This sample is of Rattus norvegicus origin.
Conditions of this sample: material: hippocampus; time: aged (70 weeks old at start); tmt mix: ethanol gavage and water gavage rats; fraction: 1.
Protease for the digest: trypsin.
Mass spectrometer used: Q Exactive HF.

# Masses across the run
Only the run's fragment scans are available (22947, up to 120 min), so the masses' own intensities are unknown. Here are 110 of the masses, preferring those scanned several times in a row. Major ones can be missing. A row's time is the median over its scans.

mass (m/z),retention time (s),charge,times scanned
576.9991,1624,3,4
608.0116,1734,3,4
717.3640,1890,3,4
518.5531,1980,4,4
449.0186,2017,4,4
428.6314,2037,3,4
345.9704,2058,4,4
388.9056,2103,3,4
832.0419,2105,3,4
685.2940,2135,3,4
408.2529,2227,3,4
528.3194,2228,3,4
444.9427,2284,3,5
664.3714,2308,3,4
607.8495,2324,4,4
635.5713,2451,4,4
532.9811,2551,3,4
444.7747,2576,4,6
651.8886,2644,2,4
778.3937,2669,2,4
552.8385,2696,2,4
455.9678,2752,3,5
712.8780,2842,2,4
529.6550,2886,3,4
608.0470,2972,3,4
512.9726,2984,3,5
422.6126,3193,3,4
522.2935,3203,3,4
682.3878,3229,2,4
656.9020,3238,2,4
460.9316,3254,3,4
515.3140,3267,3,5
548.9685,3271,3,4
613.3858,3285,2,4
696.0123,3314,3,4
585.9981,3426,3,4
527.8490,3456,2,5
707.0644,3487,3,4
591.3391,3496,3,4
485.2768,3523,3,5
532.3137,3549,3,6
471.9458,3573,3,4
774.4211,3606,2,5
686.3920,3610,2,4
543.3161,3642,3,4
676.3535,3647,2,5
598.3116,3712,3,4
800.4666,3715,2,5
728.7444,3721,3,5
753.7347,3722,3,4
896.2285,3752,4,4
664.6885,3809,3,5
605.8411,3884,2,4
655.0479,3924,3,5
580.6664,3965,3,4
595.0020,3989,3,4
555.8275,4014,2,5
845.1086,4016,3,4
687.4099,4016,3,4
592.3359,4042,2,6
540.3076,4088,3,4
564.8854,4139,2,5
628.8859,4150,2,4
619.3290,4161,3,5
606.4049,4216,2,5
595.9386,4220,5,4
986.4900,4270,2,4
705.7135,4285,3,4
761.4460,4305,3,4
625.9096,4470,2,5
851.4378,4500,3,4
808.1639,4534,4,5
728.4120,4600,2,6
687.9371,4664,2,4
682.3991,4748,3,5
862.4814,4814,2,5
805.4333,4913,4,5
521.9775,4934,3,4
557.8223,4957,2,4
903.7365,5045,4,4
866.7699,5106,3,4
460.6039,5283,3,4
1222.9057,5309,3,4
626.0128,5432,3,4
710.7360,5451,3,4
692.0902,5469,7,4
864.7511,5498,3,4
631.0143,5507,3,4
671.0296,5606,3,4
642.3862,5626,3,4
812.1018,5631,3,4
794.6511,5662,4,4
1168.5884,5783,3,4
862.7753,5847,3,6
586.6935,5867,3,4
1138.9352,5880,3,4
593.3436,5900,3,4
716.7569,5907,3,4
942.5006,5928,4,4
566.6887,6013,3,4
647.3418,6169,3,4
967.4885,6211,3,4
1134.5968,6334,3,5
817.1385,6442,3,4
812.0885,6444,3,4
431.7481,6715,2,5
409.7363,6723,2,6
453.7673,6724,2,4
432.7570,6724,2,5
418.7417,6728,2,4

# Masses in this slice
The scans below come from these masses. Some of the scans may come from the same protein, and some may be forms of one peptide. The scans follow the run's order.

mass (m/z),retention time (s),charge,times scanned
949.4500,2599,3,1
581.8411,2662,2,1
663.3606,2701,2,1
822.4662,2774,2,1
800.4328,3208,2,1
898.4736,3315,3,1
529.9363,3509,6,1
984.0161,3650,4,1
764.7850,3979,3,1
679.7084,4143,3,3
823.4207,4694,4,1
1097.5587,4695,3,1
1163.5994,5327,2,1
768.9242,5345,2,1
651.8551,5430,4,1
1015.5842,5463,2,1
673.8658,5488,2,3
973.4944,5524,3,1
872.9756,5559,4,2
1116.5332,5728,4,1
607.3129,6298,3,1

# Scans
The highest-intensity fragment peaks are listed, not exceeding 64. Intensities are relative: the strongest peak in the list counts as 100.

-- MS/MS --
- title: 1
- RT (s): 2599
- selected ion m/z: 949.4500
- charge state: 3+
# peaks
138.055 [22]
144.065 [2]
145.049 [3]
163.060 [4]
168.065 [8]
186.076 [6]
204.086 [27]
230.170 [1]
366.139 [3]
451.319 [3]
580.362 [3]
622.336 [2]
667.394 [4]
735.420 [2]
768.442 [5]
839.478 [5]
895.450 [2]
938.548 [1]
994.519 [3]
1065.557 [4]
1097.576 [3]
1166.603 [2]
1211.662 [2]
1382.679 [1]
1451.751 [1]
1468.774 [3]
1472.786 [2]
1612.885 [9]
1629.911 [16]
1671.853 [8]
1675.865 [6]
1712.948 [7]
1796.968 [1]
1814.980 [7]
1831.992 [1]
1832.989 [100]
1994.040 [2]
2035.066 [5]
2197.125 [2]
Match: [TMTpro]-N[Glycan:HexNAc2Hex5]IC[Carbamidomethyl]VATSEK[TMTpro] - 90%
Protein: Metabotropic glutamate receptor 2 (Grm2, P31421)
Assigned peaks: y1 (451.32), y2 (580.36), y3 (667.39), y4 (768.44), y5 (839.48), y6 (938.55), y8 (1211.66), HexNAc fragment oxonium (138.06), HexNAc fragment oxonium (144.07), HexNAc-2H2O oxonium (168.07), HexNAc-H2O oxonium (186.08), HexNAc oxonium (204.09), HexHexNAc oxonium (366.14), Y0 (1629.91), Y1 (1832.99)

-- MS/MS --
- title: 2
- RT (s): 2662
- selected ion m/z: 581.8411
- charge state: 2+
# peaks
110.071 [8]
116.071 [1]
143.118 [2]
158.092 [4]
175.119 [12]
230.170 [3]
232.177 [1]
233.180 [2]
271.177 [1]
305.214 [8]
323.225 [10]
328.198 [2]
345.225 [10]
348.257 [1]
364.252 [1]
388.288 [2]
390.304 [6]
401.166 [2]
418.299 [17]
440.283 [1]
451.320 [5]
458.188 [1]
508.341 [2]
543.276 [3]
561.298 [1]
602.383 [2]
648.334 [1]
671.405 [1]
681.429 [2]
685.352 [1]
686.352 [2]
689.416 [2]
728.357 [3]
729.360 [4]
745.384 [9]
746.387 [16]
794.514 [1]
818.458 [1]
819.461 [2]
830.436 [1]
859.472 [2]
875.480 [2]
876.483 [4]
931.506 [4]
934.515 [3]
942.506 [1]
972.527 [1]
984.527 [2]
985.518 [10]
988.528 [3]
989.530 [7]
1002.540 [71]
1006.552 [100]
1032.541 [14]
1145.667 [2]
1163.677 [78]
Match: [TMTpro]-LPSSEGLR - 99%
Protein: Microtubule-associated protein 1S (Map1s, P0C5W1)
Assigned peaks: y1 (175.12), y3 (345.23), y5 (561.30), y6 (648.33), y7 (745.38), b1 (418.30), b3 (602.38), b4 (689.42), b5 (818.46), b6 (875.48), y1-NH3 (158.09), y2-NH3 (271.18), y3-NH3 (328.20), y7-NH3 (728.36), b4-H2O (671.41), a1 (390.30), intact tag (305.21)

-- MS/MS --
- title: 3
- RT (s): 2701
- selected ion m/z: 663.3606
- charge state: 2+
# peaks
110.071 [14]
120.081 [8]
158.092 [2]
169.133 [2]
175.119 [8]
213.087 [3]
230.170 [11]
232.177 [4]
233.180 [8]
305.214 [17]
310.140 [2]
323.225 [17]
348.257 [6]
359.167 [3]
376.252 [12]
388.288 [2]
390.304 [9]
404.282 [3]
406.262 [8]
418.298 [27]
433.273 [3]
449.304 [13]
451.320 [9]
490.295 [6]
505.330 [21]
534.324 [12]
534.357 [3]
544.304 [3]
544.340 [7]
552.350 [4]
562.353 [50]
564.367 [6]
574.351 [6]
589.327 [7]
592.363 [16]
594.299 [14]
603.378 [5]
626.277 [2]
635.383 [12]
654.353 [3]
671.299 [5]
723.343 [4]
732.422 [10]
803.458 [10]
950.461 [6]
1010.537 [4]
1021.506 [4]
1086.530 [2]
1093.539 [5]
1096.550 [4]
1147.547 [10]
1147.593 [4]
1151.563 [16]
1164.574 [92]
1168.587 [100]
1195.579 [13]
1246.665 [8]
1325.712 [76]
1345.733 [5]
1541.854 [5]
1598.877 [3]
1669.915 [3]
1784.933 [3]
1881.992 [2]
Match: [TMTpro]-ANIEAFNSR - 90%
Protein: Striatin interacting protein 2 (Strip2, A0A8I6G7M4)
Assigned peaks: y1 (175.12), y5 (594.30), y6 (723.34), y8 (950.46), b1 (376.25), b2 (490.30), b3 (603.38), b4 (732.42), b5 (803.46), y1-NH3 (158.09), y3-NH3 (359.17), a1 (348.26), parent-H2O(2+) (654.35), parent (1325.71), F immonium (120.08), intact tag (305.21)

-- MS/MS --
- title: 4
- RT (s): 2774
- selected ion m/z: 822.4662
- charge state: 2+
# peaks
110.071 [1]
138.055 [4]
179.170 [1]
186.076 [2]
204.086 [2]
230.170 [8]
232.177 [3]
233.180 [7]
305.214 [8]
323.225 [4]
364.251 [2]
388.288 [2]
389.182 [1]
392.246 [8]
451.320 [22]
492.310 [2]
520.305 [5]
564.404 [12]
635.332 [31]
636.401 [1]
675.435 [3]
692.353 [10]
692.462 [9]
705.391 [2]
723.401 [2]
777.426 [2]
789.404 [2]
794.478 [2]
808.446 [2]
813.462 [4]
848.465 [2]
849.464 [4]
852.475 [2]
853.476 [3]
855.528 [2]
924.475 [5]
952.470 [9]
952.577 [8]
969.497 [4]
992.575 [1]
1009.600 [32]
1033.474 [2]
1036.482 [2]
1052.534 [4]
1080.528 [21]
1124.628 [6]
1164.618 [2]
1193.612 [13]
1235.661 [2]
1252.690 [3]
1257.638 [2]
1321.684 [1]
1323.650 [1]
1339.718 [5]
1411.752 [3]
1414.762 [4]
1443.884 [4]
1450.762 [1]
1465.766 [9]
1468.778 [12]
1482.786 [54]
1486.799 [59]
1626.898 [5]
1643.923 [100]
Match: [TMTpro]-SQDGPYQIK[TMTpro] - 99%
Protein: Receptor-type tyrosine-protein phosphatase S (Ptprs, Q64605)
Assigned peaks: y1 (451.32), y2 (564.40), y3 (692.46), y4 (855.53), y5 (952.58), y6 (1009.60), y7 (1124.63), y8 (1252.69), b1 (392.25), b2 (520.31), b3 (635.33), b4 (692.35), b5 (789.40), b6 (952.47), b7 (1080.53), b8 (1193.61), y3-NH3 (675.44), y6-NH3 (992.58), y8-NH3 (1235.66), a1 (364.25), a2 (492.31), a6 (924.48), a7 (1052.53), parent-H2O(2+) (813.46), parent (1643.92), PYQ internal (389.18), intact tag (305.21)

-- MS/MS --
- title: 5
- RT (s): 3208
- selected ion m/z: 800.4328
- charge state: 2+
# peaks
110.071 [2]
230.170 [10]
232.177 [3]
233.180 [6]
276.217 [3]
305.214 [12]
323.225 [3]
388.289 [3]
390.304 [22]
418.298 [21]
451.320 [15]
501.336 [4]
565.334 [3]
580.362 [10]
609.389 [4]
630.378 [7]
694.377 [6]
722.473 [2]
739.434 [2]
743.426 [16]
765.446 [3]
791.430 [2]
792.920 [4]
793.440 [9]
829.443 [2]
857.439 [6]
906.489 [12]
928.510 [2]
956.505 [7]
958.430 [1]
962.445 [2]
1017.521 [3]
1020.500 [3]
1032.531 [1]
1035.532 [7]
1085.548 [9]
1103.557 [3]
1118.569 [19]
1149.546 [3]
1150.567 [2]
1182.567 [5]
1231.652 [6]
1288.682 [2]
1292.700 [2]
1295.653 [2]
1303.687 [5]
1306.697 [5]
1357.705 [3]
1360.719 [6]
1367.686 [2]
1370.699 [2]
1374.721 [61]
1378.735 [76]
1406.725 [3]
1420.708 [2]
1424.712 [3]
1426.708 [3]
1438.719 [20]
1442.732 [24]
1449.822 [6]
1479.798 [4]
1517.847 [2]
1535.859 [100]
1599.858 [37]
Match: [TMTpro]-IM[Oxidation]EYYEK[TMTpro] - 99%
Protein: V-type proton ATPase subunit E 1 (Atp6v1e1, Q6PCU2)
Assigned peaks: y1 (451.32), y2 (580.36), y3 (743.43), y4 (906.49), y5 (1035.53), y6 (1182.57), b1 (418.30), b2 (565.33), b3 (694.38), b4 (857.44), b5 (1020.50), b6 (1149.55), y5-H2O (1017.52), y6-CH4SO (1118.57), b2-CH4SO (501.34), b3-CH4SO (630.38), b4-CH4SO (793.44), b5-CH4SO (956.51), b6-CH4SO (1085.55), a1 (390.30), a4 (829.44), parent-H2O(2+) (791.43), parent (1599.86), intact tag (305.21)

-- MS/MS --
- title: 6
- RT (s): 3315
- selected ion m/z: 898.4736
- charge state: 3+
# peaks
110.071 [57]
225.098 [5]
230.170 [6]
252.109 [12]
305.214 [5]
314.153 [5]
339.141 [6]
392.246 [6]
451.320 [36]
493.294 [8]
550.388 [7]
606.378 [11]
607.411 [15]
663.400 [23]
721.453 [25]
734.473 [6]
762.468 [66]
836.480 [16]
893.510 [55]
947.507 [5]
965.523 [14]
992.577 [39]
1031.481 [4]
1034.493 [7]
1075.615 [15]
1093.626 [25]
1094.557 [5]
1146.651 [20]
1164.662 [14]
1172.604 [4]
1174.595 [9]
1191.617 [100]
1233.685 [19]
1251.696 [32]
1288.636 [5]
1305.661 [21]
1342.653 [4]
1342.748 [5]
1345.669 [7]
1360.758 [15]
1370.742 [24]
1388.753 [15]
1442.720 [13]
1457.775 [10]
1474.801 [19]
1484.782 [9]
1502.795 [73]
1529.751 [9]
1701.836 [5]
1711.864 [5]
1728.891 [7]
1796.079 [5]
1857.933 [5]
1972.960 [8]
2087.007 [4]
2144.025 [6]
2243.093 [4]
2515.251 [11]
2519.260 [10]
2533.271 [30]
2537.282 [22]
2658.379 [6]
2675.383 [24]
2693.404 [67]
Match: [TMTpro]-STIGVMVTASHNPEEDNGVK[TMTpro] - 99%
Protein: Phosphoacetylglucosamine mutase (Pgm3, A6I1U8)
Assigned peaks: y1 (451.32), y2 (550.39), y3 (607.41), y4 (721.45), y5 (836.48), y6 (965.52), y7 (1094.56), y8 (1191.62), y9 (1305.66), y10 (1442.72), y11 (1529.75), y13 (1701.84), b1 (392.25), b2 (493.29), b3 (606.38), b4 (663.40), b5 (762.47), b6 (893.51), b7 (992.58), b8 (1093.63), b9 (1164.66), b10 (1251.70), b11 (1388.75), b12 (1502.80), b14 (1728.89), b15 (1857.93), b16 (1972.96), b17 (2087.01), b18 (2144.03), b19 (2243.09), y6-H2O (947.51), y8-NH3 (1174.60), y9-NH3 (1288.64), b8-H2O (1075.62), b9-H2O (1146.65), b10-H2O (1233.69), b11-H2O (1370.74), b12-H2O (1484.78), b14-NH3 (1711.86), a5 (734.47), a11 (1360.76), a12 (1474.80), parent (2693.40), SH internal (225.10), HN internal (252.11), SHN internal (339.14), H immonium (110.07), intact tag (305.21)

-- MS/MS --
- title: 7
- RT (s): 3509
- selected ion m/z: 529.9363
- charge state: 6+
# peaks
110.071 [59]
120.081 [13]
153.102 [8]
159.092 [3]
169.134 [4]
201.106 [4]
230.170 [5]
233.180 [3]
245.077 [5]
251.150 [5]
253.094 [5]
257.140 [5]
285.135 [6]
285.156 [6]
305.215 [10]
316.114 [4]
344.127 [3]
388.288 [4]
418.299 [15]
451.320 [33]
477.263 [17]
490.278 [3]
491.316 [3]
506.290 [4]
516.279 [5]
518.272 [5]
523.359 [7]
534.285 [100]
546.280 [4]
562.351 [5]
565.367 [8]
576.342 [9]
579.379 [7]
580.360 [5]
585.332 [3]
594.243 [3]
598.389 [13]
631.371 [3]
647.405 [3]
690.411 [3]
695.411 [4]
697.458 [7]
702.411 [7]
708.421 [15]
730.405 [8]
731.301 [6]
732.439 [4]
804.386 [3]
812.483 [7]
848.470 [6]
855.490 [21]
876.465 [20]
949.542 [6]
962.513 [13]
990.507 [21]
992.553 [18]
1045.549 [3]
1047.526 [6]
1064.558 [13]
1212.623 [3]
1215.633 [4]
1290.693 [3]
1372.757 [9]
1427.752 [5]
Match: [TMTpro]-DRWNNTPMDEALHFGHHDVFK[TMTpro] - 99%
Protein: Glutaminase kidney isoform, mitochondrial (Gls, P13264)
Assigned peaks: y1 (451.32), y2 (598.39), y3 (697.46), y4 (812.48), y5 (949.54), y8 (1290.69), y9 (1427.75), b2 (576.34), b4 (876.47), b5 (990.51), b6(2+) (546.28), a4 (848.47), a5 (962.51), DEA internal (316.11), PMD internal (344.13), H immonium (110.07), F immonium (120.08), W immonium (159.09), intact tag (305.22)

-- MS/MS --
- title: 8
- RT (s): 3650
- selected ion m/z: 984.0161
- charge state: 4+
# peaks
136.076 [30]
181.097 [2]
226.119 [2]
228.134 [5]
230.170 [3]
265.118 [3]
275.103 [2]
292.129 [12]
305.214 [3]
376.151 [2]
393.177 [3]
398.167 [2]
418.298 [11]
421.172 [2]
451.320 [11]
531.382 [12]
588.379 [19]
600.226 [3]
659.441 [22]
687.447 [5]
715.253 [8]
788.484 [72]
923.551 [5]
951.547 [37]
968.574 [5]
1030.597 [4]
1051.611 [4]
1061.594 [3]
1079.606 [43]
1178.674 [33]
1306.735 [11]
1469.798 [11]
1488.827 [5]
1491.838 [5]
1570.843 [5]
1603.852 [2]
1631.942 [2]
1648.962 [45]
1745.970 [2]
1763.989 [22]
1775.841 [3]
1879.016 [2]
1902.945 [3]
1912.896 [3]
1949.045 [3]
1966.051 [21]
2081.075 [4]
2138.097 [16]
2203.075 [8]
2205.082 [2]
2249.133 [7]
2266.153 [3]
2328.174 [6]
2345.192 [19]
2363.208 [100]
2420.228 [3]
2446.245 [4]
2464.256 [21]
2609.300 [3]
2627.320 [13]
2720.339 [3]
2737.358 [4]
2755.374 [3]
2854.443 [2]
Match: [TMTpro]-ILQEYQVQYTPQGDSDDGK[TMTpro]ENQTVHK[TMTpro] - 95%
Protein: Glutaminase kidney isoform, mitochondrial (Gls, P13264)
Assigned peaks: y1 (451.32), y2 (588.38), y3 (687.45), y6 (1030.60), y9 (1648.96), y10 (1763.99), y11 (1879.02), y12 (1966.05), y13 (2081.08), y14 (2138.10), y15 (2266.15), y16 (2363.21), y17 (2464.26), y18 (2627.32), y19 (2755.37), y20 (2854.44), b1 (418.30), b2 (531.38), b3 (659.44), b4 (788.48), b5 (951.55), b6 (1079.61), b7 (1178.67), b8 (1306.74), b9 (1469.80), b10 (1570.84), y9-NH3 (1631.94), y10-H2O (1745.97), y15-NH3 (2249.13), y16-H2O (2345.19), y17-H2O (2446.25), y18-H2O (2609.30), y19-H2O (2737.36), b6-H2O (1061.59), a5 (923.55), a6 (1051.61), PQ internal (226.12), QV internal (228.13), YT internal (265.12), YQ internal (292.13), QYT internal (393.18), PQGD internal (398.17), QEY internal (421.17), PQGDSD internal (600.23), Y immonium (136.08), intact tag (305.21)

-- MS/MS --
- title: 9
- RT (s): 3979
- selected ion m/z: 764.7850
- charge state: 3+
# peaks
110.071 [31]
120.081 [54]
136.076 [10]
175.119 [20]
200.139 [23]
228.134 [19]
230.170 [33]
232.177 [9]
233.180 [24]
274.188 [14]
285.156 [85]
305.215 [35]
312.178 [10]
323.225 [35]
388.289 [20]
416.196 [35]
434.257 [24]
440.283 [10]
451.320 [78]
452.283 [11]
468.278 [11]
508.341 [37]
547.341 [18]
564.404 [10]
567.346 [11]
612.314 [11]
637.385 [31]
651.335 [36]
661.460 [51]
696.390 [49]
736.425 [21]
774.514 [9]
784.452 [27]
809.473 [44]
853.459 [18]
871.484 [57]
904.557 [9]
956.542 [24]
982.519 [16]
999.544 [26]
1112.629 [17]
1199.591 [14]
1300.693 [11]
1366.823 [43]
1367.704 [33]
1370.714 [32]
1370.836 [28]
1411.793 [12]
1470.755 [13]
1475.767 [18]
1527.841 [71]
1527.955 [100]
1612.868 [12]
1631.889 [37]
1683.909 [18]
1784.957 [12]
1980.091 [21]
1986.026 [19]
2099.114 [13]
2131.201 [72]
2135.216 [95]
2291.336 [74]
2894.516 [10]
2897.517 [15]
Match: [TMTpro]-FC[Carbamidomethyl]LQSC[Carbamidomethyl]VK[TMTpro]PLK[TMTpro] - 99%
Protein: Glutaminase kidney isoform, mitochondrial (Gls, P13264)
Assigned peaks: y1 (451.32), y2 (564.40), y3 (661.46), b1 (452.28), b2 (612.31), b4 (853.46), b7 (1199.59), b8 (1631.89), F immonium (120.08), intact tag (305.22)

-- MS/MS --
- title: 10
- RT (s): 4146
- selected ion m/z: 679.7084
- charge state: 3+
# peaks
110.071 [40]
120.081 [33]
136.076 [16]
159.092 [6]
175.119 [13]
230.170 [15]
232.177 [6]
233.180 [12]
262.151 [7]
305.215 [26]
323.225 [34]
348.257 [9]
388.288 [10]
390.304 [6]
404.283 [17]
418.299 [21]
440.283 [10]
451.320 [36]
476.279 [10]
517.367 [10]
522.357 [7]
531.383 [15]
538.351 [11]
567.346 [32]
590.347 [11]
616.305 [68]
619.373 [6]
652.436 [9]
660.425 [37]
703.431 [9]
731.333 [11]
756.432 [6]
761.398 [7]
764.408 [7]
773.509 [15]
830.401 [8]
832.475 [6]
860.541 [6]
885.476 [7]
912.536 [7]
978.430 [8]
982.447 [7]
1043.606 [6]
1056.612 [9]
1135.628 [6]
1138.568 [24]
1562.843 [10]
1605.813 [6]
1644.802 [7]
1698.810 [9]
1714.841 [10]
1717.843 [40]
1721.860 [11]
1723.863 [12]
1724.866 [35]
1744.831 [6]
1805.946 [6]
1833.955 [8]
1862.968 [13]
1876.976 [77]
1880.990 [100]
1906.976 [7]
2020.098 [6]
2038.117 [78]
Match: [TMTpro]-GNPTVEVDLYTAK[TMTpro] + a sodium ion in place of a proton (+21.982 Da) (site open) - 40%; other - 60%
Protein: Alpha-enolase (Eno1, P04764), if the peptide is right
Assigned peaks: y1 (451.32), y2 (522.36), y7 (1135.63), b2 (476.28), b8 (1138.57), Y immonium (136.08), intact tag (305.22)

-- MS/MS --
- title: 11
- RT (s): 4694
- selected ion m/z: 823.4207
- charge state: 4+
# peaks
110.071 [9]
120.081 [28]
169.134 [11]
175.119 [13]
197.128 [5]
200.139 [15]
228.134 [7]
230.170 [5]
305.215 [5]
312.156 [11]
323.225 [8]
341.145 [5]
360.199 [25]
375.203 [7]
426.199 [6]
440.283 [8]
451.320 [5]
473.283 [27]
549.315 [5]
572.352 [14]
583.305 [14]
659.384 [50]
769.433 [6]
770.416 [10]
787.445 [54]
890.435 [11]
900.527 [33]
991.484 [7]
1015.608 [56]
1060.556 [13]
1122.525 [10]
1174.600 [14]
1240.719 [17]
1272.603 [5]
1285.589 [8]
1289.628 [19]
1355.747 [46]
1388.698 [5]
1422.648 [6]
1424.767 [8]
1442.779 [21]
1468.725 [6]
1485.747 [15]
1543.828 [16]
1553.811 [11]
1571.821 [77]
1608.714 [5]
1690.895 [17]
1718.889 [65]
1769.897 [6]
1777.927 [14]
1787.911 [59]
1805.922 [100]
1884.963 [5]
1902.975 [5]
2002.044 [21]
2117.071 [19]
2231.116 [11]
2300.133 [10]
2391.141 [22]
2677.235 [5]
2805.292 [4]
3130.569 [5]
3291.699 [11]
Match: [TMTpro]-YDK[TMTpro]PQDSEFSPVDNC[Carbamidomethyl]LQSVLGQR - 99%
Protein: Striatin interacting protein 2 (Strip2, A0A8I6G7M4)
Assigned peaks: y1 (175.12), y3 (360.20), y4 (473.28), y5 (572.35), y6 (659.38), y7 (787.45), y8 (900.53), y9 (1060.56), y10 (1174.60), y11 (1289.63), y12 (1388.70), y13 (1485.75), b2 (583.31), b3 (1015.61), b5 (1240.72), b6 (1355.75), b7 (1442.78), b8 (1571.82), b9 (1718.89), b10 (1805.92), b11 (1902.98), b12 (2002.04), b13 (2117.07), b14 (2231.12), b15 (2391.14), y7-H2O (769.43), y7-NH3 (770.42), y11-NH3 (1272.60), y13-NH3 (1468.73), b7-H2O (1424.77), b8-H2O (1553.81), b10-H2O (1787.91), b11-H2O (1884.96), a1 (440.28), a8 (1543.83), a9 (1690.90), a10 (1777.93), PV-CO internal (169.13), PV internal (197.13), PVD internal (312.16), PQD internal (341.15), PVDN internal (426.20), F immonium (120.08), intact tag (305.22)

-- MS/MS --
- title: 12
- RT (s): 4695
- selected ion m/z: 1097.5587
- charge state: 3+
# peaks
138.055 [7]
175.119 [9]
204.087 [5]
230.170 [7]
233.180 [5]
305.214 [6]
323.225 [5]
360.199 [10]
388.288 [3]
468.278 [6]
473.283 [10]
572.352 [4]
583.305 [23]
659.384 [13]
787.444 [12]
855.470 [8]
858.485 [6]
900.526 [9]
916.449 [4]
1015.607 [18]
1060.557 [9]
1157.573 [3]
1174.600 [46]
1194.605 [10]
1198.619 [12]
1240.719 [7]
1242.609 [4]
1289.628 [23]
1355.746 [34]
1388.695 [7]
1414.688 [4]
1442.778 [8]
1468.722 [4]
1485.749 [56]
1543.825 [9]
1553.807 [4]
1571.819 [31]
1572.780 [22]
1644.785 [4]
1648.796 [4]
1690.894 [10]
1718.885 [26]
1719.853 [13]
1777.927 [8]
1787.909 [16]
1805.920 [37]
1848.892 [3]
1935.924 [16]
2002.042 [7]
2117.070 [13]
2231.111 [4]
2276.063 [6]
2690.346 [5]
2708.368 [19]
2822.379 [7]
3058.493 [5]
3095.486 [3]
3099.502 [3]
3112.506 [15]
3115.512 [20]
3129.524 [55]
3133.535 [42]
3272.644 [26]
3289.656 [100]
The same neutral mass as scan 11, at another charge and at about the same time. Shared peaks include that scan's y6, y7, y8, y9, y10, y11, y12 and y13.
Match: [TMTpro]-YDK[TMTpro]PQDSEFSPVDNC[Carbamidomethyl]LQSVLGQR - 99%
Protein: Striatin interacting protein 2 (Strip2, A0A8I6G7M4)
Assigned peaks: y1 (175.12), y3 (360.20), y4 (473.28), y5 (572.35), y6 (659.38), y7 (787.44), y8 (900.53), y9 (1060.56), y10 (1174.60), y11 (1289.63), y12 (1388.70), y13 (1485.75), y14 (1572.78), y15 (1719.85), y16 (1848.89), y17 (1935.92), y20 (2276.06), y21 (2708.37), b1 (468.28), b2 (583.31), b3 (1015.61), b5 (1240.72), b6 (1355.75), b7 (1442.78), b8 (1571.82), b9 (1718.89), b10 (1805.92), b12 (2002.04), b13 (2117.07), b14 (2231.11), y10-NH3 (1157.57), y13-NH3 (1468.72), y21-H2O (2690.35), b8-H2O (1553.81), b10-H2O (1787.91), b22-NH3 (3099.50), a8 (1543.83), a9 (1690.89), a10 (1777.93), intact tag (305.21)

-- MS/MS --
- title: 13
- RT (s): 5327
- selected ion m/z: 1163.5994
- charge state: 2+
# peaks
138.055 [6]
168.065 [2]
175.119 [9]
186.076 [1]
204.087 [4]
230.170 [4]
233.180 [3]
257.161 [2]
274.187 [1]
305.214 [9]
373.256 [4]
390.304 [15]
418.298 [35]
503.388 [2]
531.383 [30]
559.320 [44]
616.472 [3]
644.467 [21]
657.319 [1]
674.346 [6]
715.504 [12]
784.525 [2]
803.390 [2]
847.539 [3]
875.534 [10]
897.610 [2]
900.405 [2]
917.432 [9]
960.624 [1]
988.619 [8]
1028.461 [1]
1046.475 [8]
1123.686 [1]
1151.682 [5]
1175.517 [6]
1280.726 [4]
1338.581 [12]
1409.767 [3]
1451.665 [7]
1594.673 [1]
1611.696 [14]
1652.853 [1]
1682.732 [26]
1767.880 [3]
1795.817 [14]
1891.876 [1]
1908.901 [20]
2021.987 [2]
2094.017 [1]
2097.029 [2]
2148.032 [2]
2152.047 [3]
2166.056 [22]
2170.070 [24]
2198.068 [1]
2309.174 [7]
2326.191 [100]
Match: [TMTpro]-ILIAC[Carbamidomethyl]LYEENEDGEVVR - 99%
Protein: Vesicular inhibitory amino acid transporter (Slc32a1, O35458)
Assigned peaks: y1 (175.12), y2 (274.19), y3 (373.26), y5 (559.32), y6 (674.35), y7 (803.39), y8 (917.43), y9 (1046.48), y10 (1175.52), y11 (1338.58), y12 (1451.67), y13 (1611.70), y14 (1682.73), y15 (1795.82), y16 (1908.90), b1 (418.30), b2 (531.38), b3 (644.47), b4 (715.50), b5 (875.53), b6 (988.62), b7 (1151.68), b8 (1280.73), b9 (1409.77), b11 (1652.85), b12 (1767.88), y2-NH3 (257.16), y6-NH3 (657.32), y8-NH3 (900.41), y9-H2O (1028.46), y13-NH3 (1594.67), y16-NH3 (1891.88), a1 (390.30), a2 (503.39), a3 (616.47), a5 (847.54), a6 (960.62), a7 (1123.69), parent (2326.19), intact tag (305.21)

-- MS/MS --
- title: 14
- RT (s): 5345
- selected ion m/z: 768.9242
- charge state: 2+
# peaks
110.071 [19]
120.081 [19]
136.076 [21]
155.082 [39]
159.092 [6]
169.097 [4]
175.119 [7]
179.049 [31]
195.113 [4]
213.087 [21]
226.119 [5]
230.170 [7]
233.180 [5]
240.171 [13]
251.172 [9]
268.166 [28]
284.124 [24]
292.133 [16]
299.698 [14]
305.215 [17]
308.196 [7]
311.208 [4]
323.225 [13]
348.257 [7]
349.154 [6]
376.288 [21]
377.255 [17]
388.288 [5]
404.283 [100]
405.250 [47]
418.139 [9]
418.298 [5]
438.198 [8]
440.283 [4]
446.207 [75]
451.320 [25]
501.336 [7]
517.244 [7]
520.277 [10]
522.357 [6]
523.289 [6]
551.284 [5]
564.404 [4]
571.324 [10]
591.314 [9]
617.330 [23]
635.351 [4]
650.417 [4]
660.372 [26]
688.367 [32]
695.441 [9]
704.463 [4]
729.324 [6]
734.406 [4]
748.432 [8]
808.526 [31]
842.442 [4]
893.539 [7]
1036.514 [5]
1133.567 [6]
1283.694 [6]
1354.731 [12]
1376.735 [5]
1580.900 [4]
Match: [TMTpro]-VPPPLPDAPGIC[Carbamidomethyl] - 99%
Protein: Microtubule-associated protein 1S (Map1s, P0C5W1)
Assigned peaks: y1 (179.05), y2 (292.13), y3 (349.15), y4 (446.21), y5 (517.24), y7 (729.32), y10 (1036.51), y11 (1133.57), b1 (404.28), b2 (501.34), b4 (695.44), b5 (808.53), a1 (376.29), APG internal (226.12), PGI internal (268.17), PDA internal (284.12), PPL internal (308.20), PPPL internal (405.25), PDAPG internal (438.20), PPLPD internal (520.28), PDAPGI internal (551.28), PPLPDA internal (591.31), PPPLPD internal (617.33), intact tag (305.22)

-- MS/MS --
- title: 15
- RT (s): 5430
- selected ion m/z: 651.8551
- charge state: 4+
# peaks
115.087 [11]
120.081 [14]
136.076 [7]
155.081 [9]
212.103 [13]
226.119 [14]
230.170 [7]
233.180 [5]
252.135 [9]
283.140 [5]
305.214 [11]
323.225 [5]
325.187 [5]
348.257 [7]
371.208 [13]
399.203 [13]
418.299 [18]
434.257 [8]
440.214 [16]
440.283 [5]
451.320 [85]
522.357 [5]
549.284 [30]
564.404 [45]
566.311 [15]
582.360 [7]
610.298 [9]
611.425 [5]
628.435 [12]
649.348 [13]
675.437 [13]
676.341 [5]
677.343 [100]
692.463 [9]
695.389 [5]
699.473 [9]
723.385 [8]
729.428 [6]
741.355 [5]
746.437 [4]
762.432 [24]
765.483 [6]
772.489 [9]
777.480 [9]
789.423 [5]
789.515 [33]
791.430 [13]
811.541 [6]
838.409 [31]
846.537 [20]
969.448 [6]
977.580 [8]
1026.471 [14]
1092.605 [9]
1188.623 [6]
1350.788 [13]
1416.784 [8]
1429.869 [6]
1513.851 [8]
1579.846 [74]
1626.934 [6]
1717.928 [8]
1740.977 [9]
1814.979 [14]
Match: [TMTpro]-EDQLPPGFPNIDMGPQLK[TMTpro] - 99%
Protein: Receptor-type tyrosine-protein phosphatase S (Ptprs, Q64605)
Assigned peaks: y1 (451.32), y2 (564.40), y3 (692.46), y4 (789.52), y5 (846.54), y6 (977.58), y7 (1092.61), y10 (1416.78), y13 (1717.93), y14 (1814.98), b1 (434.26), b2 (549.28), b3 (677.34), b8 (1188.62), y3-NH3 (675.44), y4-NH3 (772.49), a3 (649.35), PG internal (155.08), PN internal (212.10), PQ internal (226.12), PPG internal (252.14), GPQ internal (283.14), PNI internal (325.19), PPGF internal (399.20), PNID internal (440.21), PPGFPN internal (610.30), F immonium (120.08), intact tag (305.21)

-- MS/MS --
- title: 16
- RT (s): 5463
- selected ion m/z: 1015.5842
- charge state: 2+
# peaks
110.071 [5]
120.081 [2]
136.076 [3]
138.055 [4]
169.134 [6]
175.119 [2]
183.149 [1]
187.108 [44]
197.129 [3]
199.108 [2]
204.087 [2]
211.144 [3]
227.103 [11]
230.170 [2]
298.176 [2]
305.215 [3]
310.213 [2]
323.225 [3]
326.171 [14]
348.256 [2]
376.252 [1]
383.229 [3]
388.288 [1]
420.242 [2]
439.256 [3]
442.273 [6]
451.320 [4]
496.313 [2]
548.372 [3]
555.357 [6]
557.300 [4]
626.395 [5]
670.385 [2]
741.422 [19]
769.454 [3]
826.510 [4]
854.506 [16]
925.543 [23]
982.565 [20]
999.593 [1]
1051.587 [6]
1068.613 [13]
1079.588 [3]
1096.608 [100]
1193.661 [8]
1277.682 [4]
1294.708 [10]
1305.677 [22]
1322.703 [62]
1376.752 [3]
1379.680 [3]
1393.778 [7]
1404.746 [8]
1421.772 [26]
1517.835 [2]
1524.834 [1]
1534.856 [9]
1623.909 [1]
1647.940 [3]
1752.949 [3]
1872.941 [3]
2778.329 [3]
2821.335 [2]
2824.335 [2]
Match: [TMTpro]-HIADLAGNPEVILPVPA - 99%
Protein: Alpha-enolase (Eno1, P04764)
Assigned peaks: y2 (187.11), y4 (383.23), y5 (496.31), b1 (442.27), b2 (555.36), b3 (626.40), b4 (741.42), b5 (854.51), b6 (925.54), b7 (982.57), b8 (1096.61), b9 (1193.66), b10 (1322.70), b11 (1421.77), b12 (1534.86), b13 (1647.94), b8-NH3 (1079.59), b10-NH3 (1305.68), b12-NH3 (1517.84), a5 (826.51), a8 (1068.61), a10 (1294.71), a11 (1393.78), PV-CO internal (169.13), LP-CO internal (183.15), PV internal (197.13), PE-CO internal (199.11), LP internal (211.14), PE internal (227.10), LPV internal (310.21), PEV internal (326.17), PEVI internal (439.26), H immonium (110.07), intact tag (305.22)

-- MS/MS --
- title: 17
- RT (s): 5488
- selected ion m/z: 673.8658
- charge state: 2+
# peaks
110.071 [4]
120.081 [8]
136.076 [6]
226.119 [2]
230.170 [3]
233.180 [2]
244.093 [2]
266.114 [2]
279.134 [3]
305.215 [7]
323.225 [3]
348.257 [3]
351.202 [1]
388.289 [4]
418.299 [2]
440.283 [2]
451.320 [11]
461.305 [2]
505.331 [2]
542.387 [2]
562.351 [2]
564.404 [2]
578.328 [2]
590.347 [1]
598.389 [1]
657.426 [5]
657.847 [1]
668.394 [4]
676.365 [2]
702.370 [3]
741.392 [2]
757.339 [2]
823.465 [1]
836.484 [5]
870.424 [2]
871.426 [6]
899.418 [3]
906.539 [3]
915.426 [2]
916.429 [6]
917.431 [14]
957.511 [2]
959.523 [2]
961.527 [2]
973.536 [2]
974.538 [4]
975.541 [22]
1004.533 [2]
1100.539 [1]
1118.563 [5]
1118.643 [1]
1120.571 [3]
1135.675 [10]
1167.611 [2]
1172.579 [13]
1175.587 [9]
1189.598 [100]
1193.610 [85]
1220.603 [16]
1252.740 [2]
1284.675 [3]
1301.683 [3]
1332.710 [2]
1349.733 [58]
Match: none found

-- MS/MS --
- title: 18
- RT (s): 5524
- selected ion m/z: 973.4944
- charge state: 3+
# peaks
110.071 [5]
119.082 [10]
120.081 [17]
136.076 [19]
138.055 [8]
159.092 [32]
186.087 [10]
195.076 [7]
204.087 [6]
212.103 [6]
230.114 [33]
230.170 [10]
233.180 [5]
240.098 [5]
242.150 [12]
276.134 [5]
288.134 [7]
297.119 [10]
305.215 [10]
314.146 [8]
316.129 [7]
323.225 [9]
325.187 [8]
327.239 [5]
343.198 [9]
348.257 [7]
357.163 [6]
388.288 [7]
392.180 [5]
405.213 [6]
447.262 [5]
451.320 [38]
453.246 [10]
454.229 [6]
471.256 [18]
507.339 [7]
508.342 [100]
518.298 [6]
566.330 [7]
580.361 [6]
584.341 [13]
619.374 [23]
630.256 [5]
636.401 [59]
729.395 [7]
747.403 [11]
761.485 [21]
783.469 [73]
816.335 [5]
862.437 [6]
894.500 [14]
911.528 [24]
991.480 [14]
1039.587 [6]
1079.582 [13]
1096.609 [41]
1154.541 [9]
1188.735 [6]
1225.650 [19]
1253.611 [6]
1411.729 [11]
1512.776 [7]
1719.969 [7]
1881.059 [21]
Match: TQLGAIYIDASC[Carbamidomethyl]LTWEGQQFQGK[TMTpro] - 99%
Protein: Nuclear transport factor 2 (Nutf2, P61972)
Assigned peaks: y1 (451.32), y2 (508.34), y3 (636.40), y4 (783.47), y5 (911.53), y6 (1039.59), y7 (1096.61), y8 (1225.65), y9 (1411.73), y10 (1512.78), b2 (230.11), b3 (343.20), b5 (471.26), b6 (584.34), b7 (747.40), y3-NH3 (619.37), y5-NH3 (894.50), y7-NH3 (1079.58), b2-H2O (212.10), b3-H2O (325.19), b5-H2O (453.25), b5-NH3 (454.23), b6-H2O (566.33), b7-H2O (729.40), GQ internal (186.09), QL internal (242.15), QF internal (276.13), TW internal (288.13), GQQ internal (314.15), WE internal (316.13), YID internal (392.18), GAIY internal (405.21), F immonium (120.08), Y immonium (136.08), W immonium (159.09), intact tag (305.22)

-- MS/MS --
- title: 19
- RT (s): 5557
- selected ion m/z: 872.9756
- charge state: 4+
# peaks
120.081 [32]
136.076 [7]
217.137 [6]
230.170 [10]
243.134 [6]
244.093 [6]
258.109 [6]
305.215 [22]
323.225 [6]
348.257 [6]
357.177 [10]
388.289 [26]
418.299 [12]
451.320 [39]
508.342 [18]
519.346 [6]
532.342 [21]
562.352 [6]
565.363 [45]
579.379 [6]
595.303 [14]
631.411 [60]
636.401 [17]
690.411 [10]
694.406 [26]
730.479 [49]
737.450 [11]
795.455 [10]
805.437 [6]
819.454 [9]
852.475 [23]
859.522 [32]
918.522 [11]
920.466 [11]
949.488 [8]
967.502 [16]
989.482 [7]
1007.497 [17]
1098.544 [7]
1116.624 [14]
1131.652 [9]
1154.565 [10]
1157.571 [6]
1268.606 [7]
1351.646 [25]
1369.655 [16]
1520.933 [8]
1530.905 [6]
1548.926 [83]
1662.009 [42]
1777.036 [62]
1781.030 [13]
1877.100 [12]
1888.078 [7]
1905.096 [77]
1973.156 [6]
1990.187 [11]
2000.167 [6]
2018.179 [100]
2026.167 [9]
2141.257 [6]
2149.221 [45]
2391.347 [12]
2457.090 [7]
Match: [TMTpro]-LNVVEQEK[TMTpro]IDQLMIEMDGTENK[TMTpro] - 99%
Protein: Alpha-enolase (Eno1, P04764)
Assigned peaks: y1 (451.32), y2 (565.36), y3 (694.41), y4 (795.46), y5 (852.48), y6 (967.50), y7 (1098.54), b1 (418.30), b2 (532.34), b3 (631.41), b4 (730.48), b5 (859.52), b7 (1116.62), b8 (1548.93), b9 (1662.01), b10 (1777.04), b11 (1905.10), b12 (2018.18), b13 (2149.22), b14(2+) (1131.65), b15 (2391.35), y6-H2O (949.49), b8-H2O (1530.91), b11-NH3 (1888.08), b12-H2O (2000.17), a8 (1520.93), a11 (1877.10), a12 (1990.19), IE internal (243.13), DQ internal (244.09), EQ internal (258.11), VEQ internal (357.18), EK[TMTpro] internal (562.35), QEK[TMTpro] internal (690.41), EQEK[TMTpro] internal (819.45), intact tag (305.22)

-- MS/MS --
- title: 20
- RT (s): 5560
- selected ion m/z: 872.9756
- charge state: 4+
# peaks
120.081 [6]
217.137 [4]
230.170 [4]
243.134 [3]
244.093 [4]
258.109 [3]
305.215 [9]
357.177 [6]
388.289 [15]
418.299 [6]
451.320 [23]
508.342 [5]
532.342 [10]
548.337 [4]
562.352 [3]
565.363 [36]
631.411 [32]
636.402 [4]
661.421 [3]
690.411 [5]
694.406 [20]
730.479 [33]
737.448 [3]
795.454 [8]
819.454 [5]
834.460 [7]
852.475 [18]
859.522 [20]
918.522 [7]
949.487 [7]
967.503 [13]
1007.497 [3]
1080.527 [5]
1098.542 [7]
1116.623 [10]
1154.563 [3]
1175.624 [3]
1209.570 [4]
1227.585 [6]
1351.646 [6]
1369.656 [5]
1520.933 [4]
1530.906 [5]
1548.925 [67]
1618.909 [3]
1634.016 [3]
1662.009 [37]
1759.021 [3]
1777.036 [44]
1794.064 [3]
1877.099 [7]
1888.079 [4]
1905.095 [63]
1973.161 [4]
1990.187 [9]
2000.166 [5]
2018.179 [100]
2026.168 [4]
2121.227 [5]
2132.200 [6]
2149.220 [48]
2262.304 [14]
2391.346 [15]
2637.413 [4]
Same precursor as scan 19 and at about the same time. Recurring here: that scan's b15, y1, y2, y3, y4, y5, y6 and y7.
Match: [TMTpro]-LNVVEQEK[TMTpro]IDQLMIEMDGTENK[TMTpro] - 99%
Protein: Alpha-enolase (Eno1, P04764)
Assigned peaks: y1 (451.32), y2 (565.36), y3 (694.41), y4 (795.45), y5 (852.48), y6 (967.50), y7 (1098.54), y8 (1227.59), b1 (418.30), b2 (532.34), b3 (631.41), b4 (730.48), b5 (859.52), b7 (1116.62), b8 (1548.93), b9 (1662.01), b10 (1777.04), b11 (1905.10), b12 (2018.18), b13 (2149.22), b14 (2262.30), b15 (2391.35), b17 (2637.41), y2-NH3 (548.34), y5-H2O (834.46), y6-H2O (949.49), y7-H2O (1080.53), y8-H2O (1209.57), b8-H2O (1530.91), b10-H2O (1759.02), b11-NH3 (1888.08), b12-H2O (2000.17), b13-NH3 (2132.20), a8 (1520.93), a9 (1634.02), a11 (1877.10), a12 (1990.19), a13 (2121.23), IE internal (243.13), DQ internal (244.09), EQ internal (258.11), VEQ internal (357.18), EK[TMTpro] internal (562.35), K[TMTpro]ID internal (661.42), QEK[TMTpro] internal (690.41), EQEK[TMTpro] internal (819.45), intact tag (305.22)

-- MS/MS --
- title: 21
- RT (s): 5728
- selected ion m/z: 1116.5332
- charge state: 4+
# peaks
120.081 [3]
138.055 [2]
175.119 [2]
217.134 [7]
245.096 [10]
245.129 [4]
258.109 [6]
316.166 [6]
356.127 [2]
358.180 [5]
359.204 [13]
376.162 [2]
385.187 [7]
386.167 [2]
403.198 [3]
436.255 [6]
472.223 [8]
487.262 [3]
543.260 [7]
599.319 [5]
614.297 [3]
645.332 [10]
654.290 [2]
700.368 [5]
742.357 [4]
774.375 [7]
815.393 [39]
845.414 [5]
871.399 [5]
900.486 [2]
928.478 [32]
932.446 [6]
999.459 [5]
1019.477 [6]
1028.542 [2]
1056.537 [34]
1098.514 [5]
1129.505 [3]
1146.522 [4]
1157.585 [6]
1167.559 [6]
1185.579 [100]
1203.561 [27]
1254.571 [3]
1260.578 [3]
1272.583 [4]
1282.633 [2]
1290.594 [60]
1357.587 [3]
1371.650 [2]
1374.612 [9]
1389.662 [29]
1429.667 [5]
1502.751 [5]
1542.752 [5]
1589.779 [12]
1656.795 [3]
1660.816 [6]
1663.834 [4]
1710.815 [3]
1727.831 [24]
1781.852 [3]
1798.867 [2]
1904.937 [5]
Match: [TMTpro]-MYTDIQEPM[Oxidation]LNAAQEQFGGNPFASLVSSPSSAEGTQPSR - 99%
Protein: a variant or close relative of Ubiquilin 2 (Ubqln2, D4AA63)
Assigned peaks: y1 (175.12), y3 (359.20), y4 (487.26), y6 (645.33), y7 (774.38), y8 (845.41), y9 (932.45), y10 (1019.48), y12 (1203.56), y13 (1290.59), y14 (1389.66), y15 (1502.75), y16 (1589.78), y17 (1660.82), y19 (1904.94), b1 (436.26), b2 (599.32), b3 (700.37), b4 (815.39), b5 (928.48), b6 (1056.54), b7 (1185.58), b8 (1282.63), b9 (1429.67), b10 (1542.75), b11 (1656.80), b12 (1727.83), b13 (1798.87), y11-H2O (1098.51), y13-H2O (1272.58), y14-H2O (1371.65), y25-NH3(2+) (1260.58), b7-H2O (1167.56), b12-CH4SO (1663.83), b12-NH3 (1710.82), b13-NH3 (1781.85), a5 (900.49), a6 (1028.54), a7 (1157.59), PF-CO internal (217.13), PM[Oxidation] internal (245.10), PF internal (245.13), QE internal (258.11), PFA internal (316.17), PM[Oxidation]L internal (358.18), FGGN internal (376.16), QEQ internal (386.17), PFAS internal (403.20), PM[Oxidation]LN internal (472.22), PM[Oxidation]LNA internal (543.26), PM[Oxidation]LNAA internal (614.30), F immonium (120.08)

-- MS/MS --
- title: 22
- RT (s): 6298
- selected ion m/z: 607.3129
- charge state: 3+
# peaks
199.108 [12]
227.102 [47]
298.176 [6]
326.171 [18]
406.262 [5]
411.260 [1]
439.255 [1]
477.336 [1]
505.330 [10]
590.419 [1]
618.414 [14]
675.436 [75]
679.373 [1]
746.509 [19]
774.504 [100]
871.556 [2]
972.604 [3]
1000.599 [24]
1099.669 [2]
Match: unknown

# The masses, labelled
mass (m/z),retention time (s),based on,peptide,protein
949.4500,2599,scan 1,[TMTpro]-N[Glycan:HexNAc2Hex5]IC[Carbamidomethyl]VATSEK[TMTpro],Grm2
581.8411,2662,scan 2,[TMTpro]-LPSSEGLR,Map1s
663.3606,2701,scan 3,[TMTpro]-ANIEAFNSR,Strip2
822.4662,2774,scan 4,[TMTpro]-SQDGPYQIK[TMTpro],Ptprs
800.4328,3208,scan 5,[TMTpro]-IM[Oxidation]EYYEK[TMTpro],Atp6v1e1
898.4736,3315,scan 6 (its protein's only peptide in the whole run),[TMTpro]-STIGVMVTASHNPEEDNGVK[TMTpro],Pgm3 (rests on one peptide)
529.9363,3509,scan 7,[TMTpro]-DRWNNTPMDEALHFGHHDVFK[TMTpro],Gls
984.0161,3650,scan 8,[TMTpro]-ILQEYQVQYTPQGDSDDGK[TMTpro]ENQTVHK[TMTpro],Gls
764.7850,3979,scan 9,[TMTpro]-FC[Carbamidomethyl]LQSC[Carbamidomethyl]VK[TMTpro]PLK[TMTpro],Gls
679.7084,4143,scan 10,[TMTpro]-GNPTVEVDLYTAK[TMTpro] with a sodium ion in place of a proton (+21.982 Da); the site is not settled (only a guess),"Eno1, if the peptide is right"
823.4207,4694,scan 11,[TMTpro]-YDK[TMTpro]PQDSEFSPVDNC[Carbamidomethyl]LQSVLGQR,Strip2
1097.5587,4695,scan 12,[TMTpro]-YDK[TMTpro]PQDSEFSPVDNC[Carbamidomethyl]LQSVLGQR,Strip2
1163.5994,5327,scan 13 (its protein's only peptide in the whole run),[TMTpro]-ILIAC[Carbamidomethyl]LYEENEDGEVVR,Slc32a1 (rests on one peptide)
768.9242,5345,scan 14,[TMTpro]-VPPPLPDAPGIC[Carbamidomethyl],Map1s
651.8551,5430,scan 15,[TMTpro]-EDQLPPGFPNIDMGPQLK[TMTpro],Ptprs
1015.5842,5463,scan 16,[TMTpro]-HIADLAGNPEVILPVPA,Eno1
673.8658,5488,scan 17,no label,-
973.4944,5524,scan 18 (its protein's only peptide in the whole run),TQLGAIYIDASC[Carbamidomethyl]LTWEGQQFQGK[TMTpro],Nutf2 (rests on one peptide)
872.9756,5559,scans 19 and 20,[TMTpro]-LNVVEQEK[TMTpro]IDQLMIEMDGTENK[TMTpro],Eno1
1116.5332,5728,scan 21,[TMTpro]-MYTDIQEPM[Oxidation]LNAAQEQFGGNPFASLVSSPSSAEGTQPSR,a variant or close relative of Ubqln2
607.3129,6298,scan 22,no label,-

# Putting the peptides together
- Scans 2 and 14: 2 peptides of Microtubule-associated protein 1S (Map1s, P0C5W1). These scans cover residues 194-201 and 742-753 of its 972 residues.
- Scans 3, 11 and 12: 2 peptides of Striatin interacting protein 2 (Strip2, A0A8I6G7M4). These scans cover residues 779-787 and 789-811 of its 844 residues.
- Scans 4 and 15: 2 peptides of Receptor-type tyrosine-protein phosphatase S (Ptprs, Q64605). These scans cover residues 127-144 and 358-366 of its 1907 residues.
- Scans 7, 8 and 9: 3 peptides of Glutaminase kidney isoform, mitochondrial (Gls, P13264). These scans cover residues 287-297 and 622-668 of its 674 residues.
- Scans 16, 19 and 20: 2 peptides of Alpha-enolase (Eno1, P04764). These scans cover residues 82-103 and 133-149 of its 434 residues. Scan 10 may belong here too.